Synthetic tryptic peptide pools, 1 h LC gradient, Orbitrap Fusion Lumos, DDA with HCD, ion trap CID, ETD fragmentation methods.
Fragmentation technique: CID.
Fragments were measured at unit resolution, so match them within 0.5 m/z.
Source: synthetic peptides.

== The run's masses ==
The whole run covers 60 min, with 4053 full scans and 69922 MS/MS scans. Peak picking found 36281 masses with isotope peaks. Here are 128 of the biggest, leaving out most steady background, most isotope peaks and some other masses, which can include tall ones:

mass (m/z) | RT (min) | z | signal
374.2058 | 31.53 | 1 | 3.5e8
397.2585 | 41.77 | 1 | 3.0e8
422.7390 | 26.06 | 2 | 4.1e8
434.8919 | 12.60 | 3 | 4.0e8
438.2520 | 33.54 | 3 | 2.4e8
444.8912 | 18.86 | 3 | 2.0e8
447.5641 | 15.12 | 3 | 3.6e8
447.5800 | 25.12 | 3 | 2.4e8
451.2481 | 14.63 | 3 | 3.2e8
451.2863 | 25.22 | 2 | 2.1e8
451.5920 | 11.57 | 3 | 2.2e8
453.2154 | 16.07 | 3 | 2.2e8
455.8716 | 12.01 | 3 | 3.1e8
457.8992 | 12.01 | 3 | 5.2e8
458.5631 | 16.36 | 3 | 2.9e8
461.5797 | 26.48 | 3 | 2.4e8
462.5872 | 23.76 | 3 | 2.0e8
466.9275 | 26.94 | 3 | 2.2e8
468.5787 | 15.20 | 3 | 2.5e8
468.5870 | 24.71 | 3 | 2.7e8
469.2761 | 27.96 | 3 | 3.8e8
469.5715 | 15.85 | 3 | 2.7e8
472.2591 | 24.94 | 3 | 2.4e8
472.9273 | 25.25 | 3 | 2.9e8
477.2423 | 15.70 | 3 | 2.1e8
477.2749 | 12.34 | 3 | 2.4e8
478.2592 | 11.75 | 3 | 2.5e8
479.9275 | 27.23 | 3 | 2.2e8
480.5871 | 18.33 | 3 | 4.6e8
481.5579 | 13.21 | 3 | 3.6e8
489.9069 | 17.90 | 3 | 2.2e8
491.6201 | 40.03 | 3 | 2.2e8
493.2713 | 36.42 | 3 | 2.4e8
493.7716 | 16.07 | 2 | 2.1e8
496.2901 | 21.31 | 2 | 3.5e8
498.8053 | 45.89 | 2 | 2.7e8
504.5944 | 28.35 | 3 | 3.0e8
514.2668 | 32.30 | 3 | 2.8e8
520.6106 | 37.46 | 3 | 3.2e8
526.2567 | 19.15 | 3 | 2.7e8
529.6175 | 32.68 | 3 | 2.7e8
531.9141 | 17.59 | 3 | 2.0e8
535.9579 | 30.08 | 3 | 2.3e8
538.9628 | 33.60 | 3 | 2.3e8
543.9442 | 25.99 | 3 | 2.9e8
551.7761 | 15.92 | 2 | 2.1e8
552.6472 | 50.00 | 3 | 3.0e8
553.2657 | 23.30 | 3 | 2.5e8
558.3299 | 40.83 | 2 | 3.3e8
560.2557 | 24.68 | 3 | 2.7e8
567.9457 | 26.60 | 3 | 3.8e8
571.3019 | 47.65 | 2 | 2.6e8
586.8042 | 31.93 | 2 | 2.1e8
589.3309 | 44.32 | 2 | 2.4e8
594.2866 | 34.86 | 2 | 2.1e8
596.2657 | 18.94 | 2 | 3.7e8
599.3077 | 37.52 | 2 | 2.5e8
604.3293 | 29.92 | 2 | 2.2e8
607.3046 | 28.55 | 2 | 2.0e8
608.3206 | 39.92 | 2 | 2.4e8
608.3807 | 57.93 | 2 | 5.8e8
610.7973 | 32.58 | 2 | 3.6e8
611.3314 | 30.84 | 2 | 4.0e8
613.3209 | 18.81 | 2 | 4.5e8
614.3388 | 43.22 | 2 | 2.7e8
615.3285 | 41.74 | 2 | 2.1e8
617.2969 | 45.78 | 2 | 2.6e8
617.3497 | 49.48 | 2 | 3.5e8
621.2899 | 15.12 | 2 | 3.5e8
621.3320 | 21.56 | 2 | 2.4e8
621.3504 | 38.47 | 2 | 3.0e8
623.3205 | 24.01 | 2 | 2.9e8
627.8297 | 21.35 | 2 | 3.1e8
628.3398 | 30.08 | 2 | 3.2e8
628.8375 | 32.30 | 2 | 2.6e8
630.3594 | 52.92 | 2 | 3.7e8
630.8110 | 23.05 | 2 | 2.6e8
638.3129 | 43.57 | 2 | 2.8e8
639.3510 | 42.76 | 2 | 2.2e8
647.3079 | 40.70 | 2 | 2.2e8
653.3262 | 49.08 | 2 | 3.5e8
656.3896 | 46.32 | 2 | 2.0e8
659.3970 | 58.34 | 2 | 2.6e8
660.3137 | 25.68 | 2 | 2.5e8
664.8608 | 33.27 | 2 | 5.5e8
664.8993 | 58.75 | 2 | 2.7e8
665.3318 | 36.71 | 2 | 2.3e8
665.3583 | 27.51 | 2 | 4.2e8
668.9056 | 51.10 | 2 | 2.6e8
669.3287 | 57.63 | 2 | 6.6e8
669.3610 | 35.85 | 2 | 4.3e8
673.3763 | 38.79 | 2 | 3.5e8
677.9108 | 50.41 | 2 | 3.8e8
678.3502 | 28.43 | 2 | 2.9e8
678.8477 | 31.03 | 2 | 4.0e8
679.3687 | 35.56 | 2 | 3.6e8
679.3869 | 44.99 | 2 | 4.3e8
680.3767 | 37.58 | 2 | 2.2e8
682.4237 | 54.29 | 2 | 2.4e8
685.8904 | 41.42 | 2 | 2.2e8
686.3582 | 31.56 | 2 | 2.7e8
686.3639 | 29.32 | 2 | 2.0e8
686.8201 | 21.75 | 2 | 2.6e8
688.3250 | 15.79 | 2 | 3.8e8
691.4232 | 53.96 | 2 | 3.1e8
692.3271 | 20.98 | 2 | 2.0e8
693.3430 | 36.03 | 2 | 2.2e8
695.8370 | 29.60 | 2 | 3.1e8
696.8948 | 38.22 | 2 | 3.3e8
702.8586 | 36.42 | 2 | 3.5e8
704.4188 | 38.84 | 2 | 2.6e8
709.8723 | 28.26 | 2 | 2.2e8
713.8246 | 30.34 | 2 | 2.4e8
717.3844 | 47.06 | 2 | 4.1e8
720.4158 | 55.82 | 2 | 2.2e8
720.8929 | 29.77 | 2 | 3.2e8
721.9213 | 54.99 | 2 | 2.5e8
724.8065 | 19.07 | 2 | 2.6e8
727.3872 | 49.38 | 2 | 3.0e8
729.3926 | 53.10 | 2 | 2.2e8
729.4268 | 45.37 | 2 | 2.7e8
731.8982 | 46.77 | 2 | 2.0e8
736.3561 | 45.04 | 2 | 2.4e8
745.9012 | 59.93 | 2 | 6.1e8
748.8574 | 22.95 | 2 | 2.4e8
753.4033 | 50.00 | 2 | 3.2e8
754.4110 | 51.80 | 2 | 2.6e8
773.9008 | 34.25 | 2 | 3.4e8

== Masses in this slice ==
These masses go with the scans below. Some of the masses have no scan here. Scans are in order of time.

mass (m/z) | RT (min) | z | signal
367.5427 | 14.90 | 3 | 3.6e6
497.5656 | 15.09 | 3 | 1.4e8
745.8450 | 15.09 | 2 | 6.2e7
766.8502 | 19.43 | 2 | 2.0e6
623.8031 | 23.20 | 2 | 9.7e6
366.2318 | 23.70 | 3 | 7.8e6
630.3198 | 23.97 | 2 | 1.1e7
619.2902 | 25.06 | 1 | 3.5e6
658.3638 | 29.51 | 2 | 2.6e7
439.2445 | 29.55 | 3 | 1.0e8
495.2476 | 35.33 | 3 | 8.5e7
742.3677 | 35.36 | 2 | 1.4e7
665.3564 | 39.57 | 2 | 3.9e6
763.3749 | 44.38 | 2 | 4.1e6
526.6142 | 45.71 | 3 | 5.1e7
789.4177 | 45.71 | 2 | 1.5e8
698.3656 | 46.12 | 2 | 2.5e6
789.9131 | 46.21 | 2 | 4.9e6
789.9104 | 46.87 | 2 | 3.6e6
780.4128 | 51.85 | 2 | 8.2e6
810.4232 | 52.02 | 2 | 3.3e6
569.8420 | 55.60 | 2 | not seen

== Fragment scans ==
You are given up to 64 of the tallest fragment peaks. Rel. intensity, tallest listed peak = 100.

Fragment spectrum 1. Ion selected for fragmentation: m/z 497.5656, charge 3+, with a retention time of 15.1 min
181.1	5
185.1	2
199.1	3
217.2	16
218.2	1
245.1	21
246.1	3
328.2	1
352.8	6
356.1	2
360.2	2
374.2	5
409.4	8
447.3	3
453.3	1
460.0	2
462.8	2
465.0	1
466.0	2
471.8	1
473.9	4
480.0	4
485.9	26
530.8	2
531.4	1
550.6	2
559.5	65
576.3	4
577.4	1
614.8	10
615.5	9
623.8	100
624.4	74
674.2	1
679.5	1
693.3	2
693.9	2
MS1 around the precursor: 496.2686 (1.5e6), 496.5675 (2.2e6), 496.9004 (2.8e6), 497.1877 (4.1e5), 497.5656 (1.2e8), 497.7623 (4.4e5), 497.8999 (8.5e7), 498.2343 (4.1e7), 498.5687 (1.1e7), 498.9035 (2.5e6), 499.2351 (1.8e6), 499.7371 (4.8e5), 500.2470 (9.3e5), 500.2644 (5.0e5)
Peak assignments: {"y3": 360.2, "y4": 447.3, "y5": 576.3, "y6++": 352.8, "y7++": 409.4, "y8++": 473.9, "y9++": 530.8, "y10++": 559.5, "b2": 245.1, "b3": 374.2, "b6": 674.2, "b3-H2O": 356.1, "a2": 217.2, "y5 M+1": 577.4}
Rank 1: DEEGNEIKESNAR [0.99]

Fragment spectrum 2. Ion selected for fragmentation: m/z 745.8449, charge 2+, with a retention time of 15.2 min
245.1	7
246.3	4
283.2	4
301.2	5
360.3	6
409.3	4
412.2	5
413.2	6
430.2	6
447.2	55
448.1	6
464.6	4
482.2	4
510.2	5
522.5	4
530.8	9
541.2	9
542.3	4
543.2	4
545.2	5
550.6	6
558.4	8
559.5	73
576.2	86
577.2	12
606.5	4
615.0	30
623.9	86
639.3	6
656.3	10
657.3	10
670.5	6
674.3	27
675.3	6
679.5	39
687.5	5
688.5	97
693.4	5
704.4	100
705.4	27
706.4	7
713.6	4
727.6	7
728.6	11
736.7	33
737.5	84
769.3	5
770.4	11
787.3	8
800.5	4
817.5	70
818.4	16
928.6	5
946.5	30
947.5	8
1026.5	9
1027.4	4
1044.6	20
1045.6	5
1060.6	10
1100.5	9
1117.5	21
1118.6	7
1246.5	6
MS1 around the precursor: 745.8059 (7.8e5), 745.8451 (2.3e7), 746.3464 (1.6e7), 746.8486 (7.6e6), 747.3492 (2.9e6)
The same neutral mass as scan 1, at another charge and at about the same time. Recurring here: that scan's b2, b6, y3, y4, y5, y7++, y9++ and y10++.
Peak assignments: {"y3": 360.3, "y4": 447.2, "y5": 576.2, "y6": 704.4, "y7": 817.5, "y7++": 409.3, "y8": 946.5, "y9": 1060.6, "y9++": 530.8, "y10": 1117.5, "y10++": 559.5, "y11": 1246.5, "y11++": 623.9, "y12++": 688.5, "b2": 245.1, "b5": 545.2, "b6": 674.3, "b7": 787.3, "b9": 1044.6, "y4-NH3": 430.2, "y7-NH3": 800.5, "y8-H2O": 928.6, "y10-NH3": 1100.5, "y12-H2O++": 679.5, "b4-H2O": 413.2, "b6-H2O": 656.3, "b6-NH3": 657.3, "b7-H2O": 769.3, "b7-NH3": 770.4, "b9-H2O": 1026.5, "parent-H2O++": 736.7, "y4 M+1": 448.1, "y5 M+1": 577.2, "b6 M+1": 675.3, "y6 M+1": 705.4, "y7 M+1": 818.4, "y8 M+1": 947.5, "b9 M+1": 1045.6, "y10 M+1": 1118.6}
Rank 1: DEEGNEIKESNAR [0.99]

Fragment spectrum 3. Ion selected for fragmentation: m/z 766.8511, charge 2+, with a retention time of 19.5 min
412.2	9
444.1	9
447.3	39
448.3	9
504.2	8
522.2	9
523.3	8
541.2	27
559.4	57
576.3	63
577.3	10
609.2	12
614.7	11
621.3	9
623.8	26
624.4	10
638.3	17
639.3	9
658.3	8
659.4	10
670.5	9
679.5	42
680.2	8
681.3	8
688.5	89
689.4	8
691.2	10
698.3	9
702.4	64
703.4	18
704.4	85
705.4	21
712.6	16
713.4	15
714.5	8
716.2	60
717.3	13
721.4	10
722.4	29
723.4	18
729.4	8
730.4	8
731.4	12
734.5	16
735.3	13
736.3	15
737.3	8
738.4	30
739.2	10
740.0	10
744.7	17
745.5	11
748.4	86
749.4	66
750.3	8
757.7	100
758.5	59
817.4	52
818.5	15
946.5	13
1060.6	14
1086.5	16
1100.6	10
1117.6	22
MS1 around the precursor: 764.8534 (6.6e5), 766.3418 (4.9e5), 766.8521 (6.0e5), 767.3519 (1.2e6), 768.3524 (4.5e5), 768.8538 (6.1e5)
Against scan 2, this peptide measures about 42.01 Da heavier. Shared peaks include that scan's y6, y7, y8, y9, y10, y10++, y11++ and y12++. Shifted by that mass: scan 2's b6 to 716.2, b9 to 1086.5.
Peak assignments: {"y4": 447.3, "y5": 576.3, "y6": 704.4, "y7": 817.4, "y8": 946.5, "y9": 1060.6, "y10": 1117.6, "y10++": 559.4, "y11++": 623.8, "y12++": 688.5, "b6": 716.2, "b9": 1086.5, "b6-H2O": 698.3, "parent-H2O++": 757.7, "y4 M+1": 448.3, "y5 M+1": 577.3, "y6 M+1": 705.4, "b6 M+1": 717.3, "y7 M+1": 818.5}
Rank 1: [Acetyl]-DEEGNEIKESNAR [0.85]

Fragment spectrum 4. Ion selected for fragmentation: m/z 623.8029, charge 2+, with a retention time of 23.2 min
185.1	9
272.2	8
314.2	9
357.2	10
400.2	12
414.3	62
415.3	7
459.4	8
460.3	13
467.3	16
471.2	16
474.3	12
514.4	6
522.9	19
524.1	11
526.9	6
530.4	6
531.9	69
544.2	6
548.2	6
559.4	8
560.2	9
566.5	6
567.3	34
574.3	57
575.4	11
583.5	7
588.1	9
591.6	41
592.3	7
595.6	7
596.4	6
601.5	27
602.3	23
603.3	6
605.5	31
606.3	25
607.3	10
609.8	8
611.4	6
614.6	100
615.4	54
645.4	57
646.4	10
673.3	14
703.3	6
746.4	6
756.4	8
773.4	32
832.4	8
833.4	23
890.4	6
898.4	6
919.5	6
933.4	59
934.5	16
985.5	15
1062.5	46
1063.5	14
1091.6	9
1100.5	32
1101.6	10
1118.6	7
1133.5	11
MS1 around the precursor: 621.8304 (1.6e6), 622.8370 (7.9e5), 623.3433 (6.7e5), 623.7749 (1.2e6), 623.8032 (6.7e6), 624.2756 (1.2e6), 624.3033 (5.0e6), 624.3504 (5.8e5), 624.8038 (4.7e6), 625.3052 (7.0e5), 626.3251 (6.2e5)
Peak assignments: {"y3": 357.2, "y4": 414.3, "y5": 574.3, "y6": 645.4, "y7": 773.4, "y8": 933.4, "y8++": 467.3, "y9": 1062.5, "y9++": 531.9, "y10": 1133.5, "y10++": 567.3, "b2": 185.1, "b3": 314.2, "b4": 474.3, "b5": 602.3, "b6": 673.3, "b7": 833.4, "b8": 890.4, "b10": 1100.5, "y7-NH3": 756.4, "y9-H2O++": 522.9, "parent-H2O++": 614.6, "y4 M+1": 415.3, "y5 M+1": 575.4, "b5 M+1": 603.3, "y6 M+1": 646.4, "y8 M+1": 934.5, "y9 M+1": 1063.5, "b10 M+1": 1101.6}
Rank 1: IAEC[Carbamidomethyl]QAC[Carbamidomethyl]GPLK [0.99]

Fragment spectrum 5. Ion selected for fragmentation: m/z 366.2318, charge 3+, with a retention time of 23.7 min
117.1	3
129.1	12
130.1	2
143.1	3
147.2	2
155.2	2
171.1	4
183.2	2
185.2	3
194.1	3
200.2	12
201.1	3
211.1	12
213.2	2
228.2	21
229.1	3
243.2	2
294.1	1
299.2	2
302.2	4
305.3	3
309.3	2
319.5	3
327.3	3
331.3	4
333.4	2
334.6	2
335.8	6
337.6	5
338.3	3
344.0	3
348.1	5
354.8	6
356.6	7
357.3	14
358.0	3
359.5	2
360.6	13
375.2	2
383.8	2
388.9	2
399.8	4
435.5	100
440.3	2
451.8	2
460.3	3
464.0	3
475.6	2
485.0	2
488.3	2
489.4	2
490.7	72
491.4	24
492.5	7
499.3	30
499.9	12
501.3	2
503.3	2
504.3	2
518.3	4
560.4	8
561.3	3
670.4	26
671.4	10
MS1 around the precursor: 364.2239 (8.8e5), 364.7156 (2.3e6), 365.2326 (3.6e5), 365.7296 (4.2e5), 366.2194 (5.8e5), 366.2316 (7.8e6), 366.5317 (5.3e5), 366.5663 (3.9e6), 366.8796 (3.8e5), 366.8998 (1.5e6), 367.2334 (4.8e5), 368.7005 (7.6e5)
Peak assignments: {"y1": 147.2, "y3": 331.3, "y4": 460.3, "y6": 670.4, "y6++": 335.8, "y7++": 399.8, "y8++": 435.5, "y9++": 499.3, "b2": 228.2, "b3": 299.2, "b7++": 383.8, "y1-H2O": 129.1, "b2-NH3": 211.1, "a2 or y2-H2O": 200.2, "y9-H2O++ or y9-NH3++": 490.7, "parent-H2O+++": 360.6, "y6 M+1": 671.4}
Rank 1: VQAKPLEIAK [0.99]

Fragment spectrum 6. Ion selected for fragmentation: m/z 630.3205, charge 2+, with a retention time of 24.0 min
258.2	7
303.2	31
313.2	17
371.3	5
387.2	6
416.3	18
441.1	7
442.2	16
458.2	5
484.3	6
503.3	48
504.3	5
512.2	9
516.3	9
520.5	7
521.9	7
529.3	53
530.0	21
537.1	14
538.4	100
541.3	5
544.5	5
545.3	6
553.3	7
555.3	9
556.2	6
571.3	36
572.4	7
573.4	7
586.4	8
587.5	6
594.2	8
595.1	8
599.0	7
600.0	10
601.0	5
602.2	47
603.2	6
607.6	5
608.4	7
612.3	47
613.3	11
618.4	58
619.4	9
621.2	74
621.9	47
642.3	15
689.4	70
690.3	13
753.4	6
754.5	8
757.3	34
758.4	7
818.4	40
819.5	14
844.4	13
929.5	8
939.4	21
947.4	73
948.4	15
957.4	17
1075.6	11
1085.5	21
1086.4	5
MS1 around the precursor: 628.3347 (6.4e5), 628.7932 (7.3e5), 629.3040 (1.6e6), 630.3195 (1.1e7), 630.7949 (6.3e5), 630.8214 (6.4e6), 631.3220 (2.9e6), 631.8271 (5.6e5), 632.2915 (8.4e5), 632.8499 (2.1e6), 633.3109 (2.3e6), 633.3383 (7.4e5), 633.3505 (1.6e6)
Peak assignments: {"y2": 303.2, "y3": 416.3, "y4": 503.3, "y5": 618.4, "y6": 689.4, "y7": 818.4, "y8": 947.4, "y9": 1075.6, "y9++": 538.4, "b3": 313.2, "b4": 442.2, "b5": 571.3, "b6": 642.3, "b7": 757.3, "b8": 844.4, "b9": 957.4, "b10": 1085.5, "b5-H2O": 553.3, "b9-H2O": 939.4, "parent-H2O++": 621.2, "y4 M+1": 504.3, "b5 M+1": 572.4, "y5 M+1": 619.4, "y6 M+1": 690.3, "b7 M+1": 758.4, "y7 M+1": 819.5, "y8 M+1": 948.4, "b10 M+1": 1086.4}
Rank 1: ALQEEADSIQR [0.99]

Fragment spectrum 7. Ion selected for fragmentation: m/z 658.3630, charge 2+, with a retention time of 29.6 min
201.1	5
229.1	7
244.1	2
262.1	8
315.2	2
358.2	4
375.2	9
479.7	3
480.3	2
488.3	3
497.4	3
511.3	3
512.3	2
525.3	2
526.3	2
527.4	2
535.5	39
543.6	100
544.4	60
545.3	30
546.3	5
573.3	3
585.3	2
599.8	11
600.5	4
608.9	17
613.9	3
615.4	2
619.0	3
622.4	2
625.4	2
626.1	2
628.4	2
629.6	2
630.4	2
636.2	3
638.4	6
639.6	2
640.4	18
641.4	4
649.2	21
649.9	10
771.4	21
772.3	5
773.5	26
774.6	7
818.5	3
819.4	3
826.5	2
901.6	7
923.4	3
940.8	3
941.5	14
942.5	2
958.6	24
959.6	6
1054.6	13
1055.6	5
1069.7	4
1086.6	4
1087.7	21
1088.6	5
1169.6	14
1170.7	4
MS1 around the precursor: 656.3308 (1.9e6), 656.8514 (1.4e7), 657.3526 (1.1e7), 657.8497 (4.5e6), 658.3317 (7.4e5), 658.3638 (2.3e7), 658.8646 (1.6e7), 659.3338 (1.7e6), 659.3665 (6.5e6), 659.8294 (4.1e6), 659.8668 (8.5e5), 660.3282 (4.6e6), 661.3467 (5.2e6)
Peak assignments: {"y2": 262.1, "y3": 375.2, "y4": 488.3, "y5": 545.3, "y7": 773.5, "y8": 901.6, "y9": 958.6, "y10": 1087.7, "y11++": 608.9, "b2": 229.1, "b7": 771.4, "b9": 941.5, "b10": 1054.6, "b11": 1169.6, "y2-H2O": 244.1, "y5-H2O": 527.4, "y10-H2O": 1069.7, "y10-H2O++": 535.5, "y11-H2O++": 599.8, "b5-H2O": 525.3, "b6-H2O": 638.4, "b9-H2O": 923.4, "a2": 201.1, "a6": 628.4, "parent-H2O++": 649.2, "y5 M+1": 546.3, "b6-H2O M+1": 639.6, "b7 M+1": 772.3, "y7 M+1": 774.6, "b9 M+1": 942.5, "y9 M+1": 959.6, "b10 M+1": 1055.6, "y10 M+1": 1088.6, "b11 M+1": 1170.7}
Rank 1: VEEGKIDGIIDK [0.99]

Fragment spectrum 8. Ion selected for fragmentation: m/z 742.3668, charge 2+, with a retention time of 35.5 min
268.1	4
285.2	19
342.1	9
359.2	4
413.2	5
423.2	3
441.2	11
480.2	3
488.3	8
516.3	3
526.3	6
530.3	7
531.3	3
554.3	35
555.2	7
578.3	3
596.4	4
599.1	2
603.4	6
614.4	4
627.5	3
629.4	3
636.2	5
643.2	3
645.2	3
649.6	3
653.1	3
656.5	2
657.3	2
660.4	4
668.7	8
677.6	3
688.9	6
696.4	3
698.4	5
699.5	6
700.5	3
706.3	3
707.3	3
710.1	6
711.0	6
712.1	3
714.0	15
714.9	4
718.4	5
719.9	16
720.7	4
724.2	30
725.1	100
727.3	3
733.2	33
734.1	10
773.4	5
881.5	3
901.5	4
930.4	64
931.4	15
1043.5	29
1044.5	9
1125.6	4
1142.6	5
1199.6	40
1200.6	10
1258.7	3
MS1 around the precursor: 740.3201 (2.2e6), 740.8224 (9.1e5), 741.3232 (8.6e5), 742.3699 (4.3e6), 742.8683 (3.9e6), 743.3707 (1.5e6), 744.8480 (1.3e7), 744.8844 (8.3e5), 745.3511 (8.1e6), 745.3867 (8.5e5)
Peak assignments: {"y3": 359.2, "y5": 603.4, "y6": 718.4, "y8": 930.4, "y9": 1043.5, "y10": 1142.6, "y11": 1199.6, "b2": 285.2, "b3": 342.1, "b4": 441.2, "b5": 554.3, "b8": 881.5, "b4-H2O": 423.2, "a4": 413.2, "a5": 526.3, "parent-H2O++": 733.2, "b5 M+1": 555.2, "y8 M+1": 931.4, "y9 M+1": 1044.5, "y11 M+1": 1200.6}
Rank 1: FHGVLPDDEDALR [0.99]

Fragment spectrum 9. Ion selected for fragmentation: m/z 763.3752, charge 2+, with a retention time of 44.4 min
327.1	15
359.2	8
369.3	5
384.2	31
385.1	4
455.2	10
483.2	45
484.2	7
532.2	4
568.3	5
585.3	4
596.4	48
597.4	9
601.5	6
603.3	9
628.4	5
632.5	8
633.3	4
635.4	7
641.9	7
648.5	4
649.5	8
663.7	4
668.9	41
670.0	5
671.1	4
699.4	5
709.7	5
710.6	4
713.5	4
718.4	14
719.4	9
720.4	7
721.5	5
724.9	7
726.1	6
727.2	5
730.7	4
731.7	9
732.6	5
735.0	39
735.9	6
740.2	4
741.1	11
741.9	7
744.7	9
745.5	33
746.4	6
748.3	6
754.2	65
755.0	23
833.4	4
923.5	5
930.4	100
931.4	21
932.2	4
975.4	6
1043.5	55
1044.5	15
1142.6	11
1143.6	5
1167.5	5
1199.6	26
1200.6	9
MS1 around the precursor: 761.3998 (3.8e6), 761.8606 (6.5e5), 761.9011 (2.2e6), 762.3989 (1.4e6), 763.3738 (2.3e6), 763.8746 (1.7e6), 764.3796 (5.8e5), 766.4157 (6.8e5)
Compared with scan 8, the neutral mass is about 42.02 Da heavier. Shared peaks include scan 8's y3, y5, y6, y8, y9, y10 and y11. Moved by the same mass: that scan's b2 to 327.1, b3 to 384.2, b4 to 483.2, b5 to 596.4, b8 to 923.5.
Peak assignments: {"y3": 359.2, "y5": 603.3, "y6": 718.4, "y7": 833.4, "y8": 930.4, "y9": 1043.5, "y10": 1142.6, "y11": 1199.6, "y12++": 668.9, "b2": 327.1, "b3": 384.2, "b4": 483.2, "b5": 596.4, "b8": 923.5, "b10": 1167.5, "y5-H2O": 585.3, "a4": 455.2, "a5": 568.3, "parent-H2O++": 754.2, "b3 M+1": 385.1, "b4 M+1": 484.2, "b5 M+1": 597.4, "y8 M+1": 931.4, "y9 M+1": 1044.5, "y10 M+1": 1143.6, "y11 M+1": 1200.6}
Rank 1: [Acetyl]-FHGVLPDDEDALR [0.90]

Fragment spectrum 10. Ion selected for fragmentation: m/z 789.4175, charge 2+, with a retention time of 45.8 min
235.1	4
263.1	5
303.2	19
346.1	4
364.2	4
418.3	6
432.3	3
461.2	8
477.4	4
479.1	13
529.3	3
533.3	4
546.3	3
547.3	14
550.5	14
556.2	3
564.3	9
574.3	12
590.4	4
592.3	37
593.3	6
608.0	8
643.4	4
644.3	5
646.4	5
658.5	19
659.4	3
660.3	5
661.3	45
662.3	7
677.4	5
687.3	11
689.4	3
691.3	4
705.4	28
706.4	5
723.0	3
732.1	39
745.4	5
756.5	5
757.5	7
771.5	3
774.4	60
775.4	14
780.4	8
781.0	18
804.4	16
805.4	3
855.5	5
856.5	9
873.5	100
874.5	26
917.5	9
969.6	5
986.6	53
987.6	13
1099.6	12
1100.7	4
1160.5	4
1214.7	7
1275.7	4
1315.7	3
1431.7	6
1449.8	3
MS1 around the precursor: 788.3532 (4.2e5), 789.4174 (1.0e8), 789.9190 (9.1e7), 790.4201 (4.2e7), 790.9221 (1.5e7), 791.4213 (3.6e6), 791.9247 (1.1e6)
Peak assignments: {"y2": 303.2, "y3": 418.3, "y4": 547.3, "y5": 661.3, "y6": 774.4, "y7": 873.5, "y8": 986.6, "y9": 1099.6, "y9++": 550.5, "y10": 1214.7, "y10++": 608.0, "y11": 1315.7, "y11++": 658.5, "y12++": 732.1, "b2": 263.1, "b3": 364.2, "b4": 479.1, "b5": 592.3, "b6": 705.4, "b7": 804.4, "b8": 917.5, "b10": 1160.5, "b11": 1275.7, "b12": 1431.7, "y4-H2O": 529.3, "y5-H2O": 643.4, "y5-NH3": 644.3, "y6-H2O": 756.5, "y7-H2O": 855.5, "y7-NH3": 856.5, "y8-NH3": 969.6, "b3-H2O": 346.1, "b4-H2O": 461.2, "b5-H2O": 574.3, "b6-H2O": 687.3, "a2": 235.1, "a5": 564.3, "a6": 677.4, "parent-H2O++": 780.4, "b5 M+1": 593.3, "y5 M+1": 662.3, "b6 M+1": 706.4, "y6 M+1": 775.4, "b7 M+1": 805.4, "y7 M+1": 874.5, "y8 M+1": 987.6, "y9 M+1": 1100.7}
Rank 1: DFTDLIVINEDRK [0.99]

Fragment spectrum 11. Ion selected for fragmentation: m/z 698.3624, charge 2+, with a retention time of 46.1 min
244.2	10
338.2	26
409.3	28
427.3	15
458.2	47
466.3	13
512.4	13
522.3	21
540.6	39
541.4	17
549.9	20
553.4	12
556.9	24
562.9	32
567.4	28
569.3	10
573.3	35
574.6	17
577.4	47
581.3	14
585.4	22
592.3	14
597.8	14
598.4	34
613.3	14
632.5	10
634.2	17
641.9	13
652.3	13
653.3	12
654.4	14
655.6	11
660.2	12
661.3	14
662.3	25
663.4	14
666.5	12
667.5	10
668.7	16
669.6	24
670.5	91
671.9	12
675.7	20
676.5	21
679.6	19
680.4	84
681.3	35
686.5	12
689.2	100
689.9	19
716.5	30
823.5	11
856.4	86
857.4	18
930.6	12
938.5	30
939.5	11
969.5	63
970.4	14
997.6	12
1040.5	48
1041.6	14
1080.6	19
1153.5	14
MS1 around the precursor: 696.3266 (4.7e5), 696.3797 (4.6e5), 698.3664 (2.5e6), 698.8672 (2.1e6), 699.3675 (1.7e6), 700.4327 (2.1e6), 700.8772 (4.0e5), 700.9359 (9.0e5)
Peak assignments: {"y4": 458.2, "y5": 573.3, "y8": 856.4, "y9": 969.5, "y10": 1040.5, "y11": 1153.5, "y11++": 577.4, "b4": 427.3, "b8": 823.5, "b9": 938.5, "b3-H2O": 338.2, "b4-H2O": 409.3, "b5-H2O": 522.3, "a5": 512.4, "parent-H2O++": 689.2, "y8 M+1": 857.4, "b9 M+1": 939.5, "y9 M+1": 970.4, "y10 M+1": 1041.6}
Rank 1: ELLALDS[Dehydrated]VDPEGR [0.55]; ELLALD[Dehydrated]SVDPEGR [0.25]
Positional isomers that this scan does not fully resolve.

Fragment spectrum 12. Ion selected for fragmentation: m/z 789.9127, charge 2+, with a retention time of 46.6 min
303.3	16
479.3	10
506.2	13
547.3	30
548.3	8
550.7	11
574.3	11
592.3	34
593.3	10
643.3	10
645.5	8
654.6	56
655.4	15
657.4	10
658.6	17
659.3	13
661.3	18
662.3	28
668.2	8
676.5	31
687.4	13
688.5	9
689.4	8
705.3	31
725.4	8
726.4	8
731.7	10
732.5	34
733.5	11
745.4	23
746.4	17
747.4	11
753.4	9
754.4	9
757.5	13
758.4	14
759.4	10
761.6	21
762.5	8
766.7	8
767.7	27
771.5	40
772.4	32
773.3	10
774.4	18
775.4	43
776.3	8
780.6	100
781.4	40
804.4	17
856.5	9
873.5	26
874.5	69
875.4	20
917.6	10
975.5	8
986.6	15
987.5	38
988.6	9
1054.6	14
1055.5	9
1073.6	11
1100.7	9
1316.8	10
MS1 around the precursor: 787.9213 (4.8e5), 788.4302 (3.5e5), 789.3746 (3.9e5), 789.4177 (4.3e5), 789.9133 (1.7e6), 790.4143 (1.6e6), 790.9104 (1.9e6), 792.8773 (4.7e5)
Compared with scan 10, the neutral mass is about 0.99 Da heavier. The peaks in common include scan 10's b4, b5, b6, b7, b8, y2, y4 and y12++.
Peak assignments: {"y2": 303.3, "y4": 547.3, "y5": 662.3, "y6": 775.4, "y7": 874.5, "y8": 987.5, "y9": 1100.7, "y11": 1316.8, "y12++": 732.5, "b4": 479.3, "b5": 592.3, "b6": 705.3, "b7": 804.4, "b8": 917.6, "y5-NH3": 645.5, "y6-NH3": 758.4, "b5-H2O": 574.3, "b6-H2O": 687.4, "parent-H2O++": 780.6, "y4 M+1": 548.3, "b5 M+1": 593.3, "y6 M+1": 776.3, "y7 M+1": 875.4, "y8 M+1": 988.6}
Rank 1: DFTDLIVIN[Deamidated]EDRK [0.95]

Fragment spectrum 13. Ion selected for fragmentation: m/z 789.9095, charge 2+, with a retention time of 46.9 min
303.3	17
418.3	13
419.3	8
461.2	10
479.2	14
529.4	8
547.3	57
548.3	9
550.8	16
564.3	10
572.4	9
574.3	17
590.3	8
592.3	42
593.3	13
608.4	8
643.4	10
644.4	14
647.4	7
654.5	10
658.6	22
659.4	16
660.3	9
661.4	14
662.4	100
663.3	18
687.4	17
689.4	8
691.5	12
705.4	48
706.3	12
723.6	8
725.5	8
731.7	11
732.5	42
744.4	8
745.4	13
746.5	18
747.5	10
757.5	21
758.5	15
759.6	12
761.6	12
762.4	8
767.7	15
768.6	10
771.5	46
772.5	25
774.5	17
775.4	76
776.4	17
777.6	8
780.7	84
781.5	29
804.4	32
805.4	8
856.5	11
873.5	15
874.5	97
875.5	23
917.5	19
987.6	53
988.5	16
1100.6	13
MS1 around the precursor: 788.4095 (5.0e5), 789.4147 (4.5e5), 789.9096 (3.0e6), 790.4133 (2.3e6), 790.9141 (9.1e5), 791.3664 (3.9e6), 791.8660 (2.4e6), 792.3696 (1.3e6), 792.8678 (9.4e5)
The same precursor as scan 12 and at about the same time. Recurring here: scan 12's y2, y4, y5, y6, y7, y8, y9 and y12++.
Peak assignments: {"y2": 303.3, "y3": 418.3, "y4": 547.3, "y5": 662.4, "y6": 775.4, "y7": 874.5, "y8": 987.6, "y9": 1100.6, "y9++": 550.8, "y10++": 608.4, "y12++": 732.5, "b4": 479.2, "b5": 592.3, "b6": 705.4, "b7": 804.4, "b8": 917.5, "y5-H2O": 644.4, "y7-H2O": 856.5, "y12-H2O++": 723.6, "b4-H2O": 461.2, "b5-H2O": 574.3, "b6-H2O": 687.4, "a5": 564.3, "parent-H2O++": 780.7, "y4 M+1": 548.3, "b5 M+1": 593.3, "y5 M+1": 663.3, "b6 M+1": 706.3, "y6 M+1": 776.4, "b7 M+1": 805.4, "y7 M+1": 875.5, "y8 M+1": 988.5}
Rank 1: DFTDLIVIN[Deamidated]EDRK [0.95]

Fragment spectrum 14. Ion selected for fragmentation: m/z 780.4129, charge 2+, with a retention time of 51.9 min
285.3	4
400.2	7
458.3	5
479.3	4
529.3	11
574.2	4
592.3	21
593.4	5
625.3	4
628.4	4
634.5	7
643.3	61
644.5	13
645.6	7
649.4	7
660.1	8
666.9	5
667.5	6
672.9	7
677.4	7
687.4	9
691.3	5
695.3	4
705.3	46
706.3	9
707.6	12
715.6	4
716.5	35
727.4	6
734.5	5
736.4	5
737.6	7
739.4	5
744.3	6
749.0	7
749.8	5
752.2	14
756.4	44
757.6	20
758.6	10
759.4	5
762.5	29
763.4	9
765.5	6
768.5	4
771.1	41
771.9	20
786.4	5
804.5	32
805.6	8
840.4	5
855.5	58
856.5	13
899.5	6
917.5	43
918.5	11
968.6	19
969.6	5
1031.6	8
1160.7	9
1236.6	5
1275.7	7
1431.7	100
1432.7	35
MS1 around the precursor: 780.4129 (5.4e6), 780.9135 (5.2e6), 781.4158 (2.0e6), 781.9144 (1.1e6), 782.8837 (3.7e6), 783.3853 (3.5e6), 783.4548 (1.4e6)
Peak assignments: no assignments
Rank 1: no confident match

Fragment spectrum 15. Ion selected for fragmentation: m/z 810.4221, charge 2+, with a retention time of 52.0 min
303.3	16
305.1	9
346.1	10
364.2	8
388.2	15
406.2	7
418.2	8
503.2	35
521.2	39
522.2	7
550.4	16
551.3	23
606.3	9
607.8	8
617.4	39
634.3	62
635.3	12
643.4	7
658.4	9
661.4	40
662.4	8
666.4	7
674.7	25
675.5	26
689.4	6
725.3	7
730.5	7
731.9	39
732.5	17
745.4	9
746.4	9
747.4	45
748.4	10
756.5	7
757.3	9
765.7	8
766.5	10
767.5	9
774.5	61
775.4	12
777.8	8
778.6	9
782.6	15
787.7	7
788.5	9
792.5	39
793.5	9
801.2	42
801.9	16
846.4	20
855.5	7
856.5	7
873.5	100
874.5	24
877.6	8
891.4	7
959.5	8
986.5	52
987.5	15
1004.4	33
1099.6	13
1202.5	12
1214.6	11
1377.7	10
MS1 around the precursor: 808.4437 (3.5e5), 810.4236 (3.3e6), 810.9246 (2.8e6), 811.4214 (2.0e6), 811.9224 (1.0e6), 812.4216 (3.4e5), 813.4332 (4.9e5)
Compared with scan 10, this peptide measures about 42.01 Da heavier. Shared peaks include that scan's y7, y8, y9, y9++, y10, y10++, y11++ and y12++. Moved by the same mass: that scan's b2 to 305.1, b3 to 406.2, b4 to 521.2, b5 to 634.3, b6 to 747.4.
Peak assignments: {"y2": 303.3, "y3": 418.2, "y5": 661.4, "y6": 774.5, "y7": 873.5, "y8": 986.5, "y9": 1099.6, "y9++": 550.4, "y10": 1214.6, "y10++": 607.8, "y11++": 658.4, "y12++": 731.9, "b2": 305.1, "b3": 406.2, "b4": 521.2, "b5": 634.3, "b6": 747.4, "b7": 846.4, "b8": 959.5, "b10": 1202.5, "y5-H2O": 643.4, "y6-H2O": 756.5, "y6-NH3": 757.3, "y7-H2O": 855.5, "y7-NH3": 856.5, "b3-H2O": 388.2, "b4-H2O": 503.2, "a5": 606.3, "parent-H2O++": 801.2, "b4 M+1": 522.2, "b5 M+1": 635.3, "y5 M+1": 662.4, "b6 M+1": 748.4, "y6 M+1": 775.4, "y7 M+1": 874.5, "y8 M+1": 987.5}
Rank 1: [Acetyl]-DFTDLIVINEDRK [0.90]

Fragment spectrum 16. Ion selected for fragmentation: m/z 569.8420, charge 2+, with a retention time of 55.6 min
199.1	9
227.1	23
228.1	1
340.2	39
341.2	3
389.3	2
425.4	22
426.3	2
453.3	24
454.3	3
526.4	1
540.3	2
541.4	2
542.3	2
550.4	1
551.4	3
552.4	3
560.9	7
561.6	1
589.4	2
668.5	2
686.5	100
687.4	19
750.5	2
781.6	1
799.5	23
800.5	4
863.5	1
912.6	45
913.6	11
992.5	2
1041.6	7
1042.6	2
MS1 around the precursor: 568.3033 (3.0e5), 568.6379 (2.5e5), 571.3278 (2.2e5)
Peak assignments: {"y3": 389.3, "y6": 686.5, "y7": 799.5, "y8": 912.6, "y9": 1041.6, "b2": 227.1, "b3": 340.2, "b4": 453.3, "b5": 550.4, "b7": 750.5, "b8": 863.5, "y6-H2O": 668.5, "y7-H2O": 781.6, "a2": 199.1, "a4": 425.4, "parent-H2O++": 560.9, "b4 M+1": 454.3, "y6 M+1": 687.4, "y7 M+1": 800.5, "y8 M+1": 913.6, "y9 M+1": 1042.6}
Rank 1: PELIPSILEK [0.99]

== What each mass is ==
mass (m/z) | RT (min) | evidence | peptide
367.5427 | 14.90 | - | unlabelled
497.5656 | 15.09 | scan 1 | DEEGNEIKESNAR
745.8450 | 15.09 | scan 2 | DEEGNEIKESNAR
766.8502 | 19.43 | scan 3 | [Acetyl]-DEEGNEIKESNAR
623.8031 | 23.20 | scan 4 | IAEC[Carbamidomethyl]QAC[Carbamidomethyl]GPLK
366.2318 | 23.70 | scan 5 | VQAKPLEIAK
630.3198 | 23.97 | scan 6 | ALQEEADSIQR
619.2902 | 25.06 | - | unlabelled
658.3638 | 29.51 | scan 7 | VEEGKIDGIIDK
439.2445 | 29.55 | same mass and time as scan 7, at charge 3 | VEEGKIDGIIDK
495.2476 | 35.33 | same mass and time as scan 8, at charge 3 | FHGVLPDDEDALR
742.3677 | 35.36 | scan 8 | FHGVLPDDEDALR
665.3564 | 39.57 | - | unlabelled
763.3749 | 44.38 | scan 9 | [Acetyl]-FHGVLPDDEDALR
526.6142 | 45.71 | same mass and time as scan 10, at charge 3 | DFTDLIVINEDRK
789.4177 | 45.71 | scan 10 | DFTDLIVINEDRK
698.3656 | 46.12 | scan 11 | ELLALDS[Dehydrated]VDPEGR (site uncertain)
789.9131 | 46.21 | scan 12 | DFTDLIVIN[Deamidated]EDRK
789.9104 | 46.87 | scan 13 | DFTDLIVIN[Deamidated]EDRK
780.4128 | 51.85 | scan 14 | unlabelled
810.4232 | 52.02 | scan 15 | [Acetyl]-DFTDLIVINEDRK
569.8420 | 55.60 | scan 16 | PELIPSILEK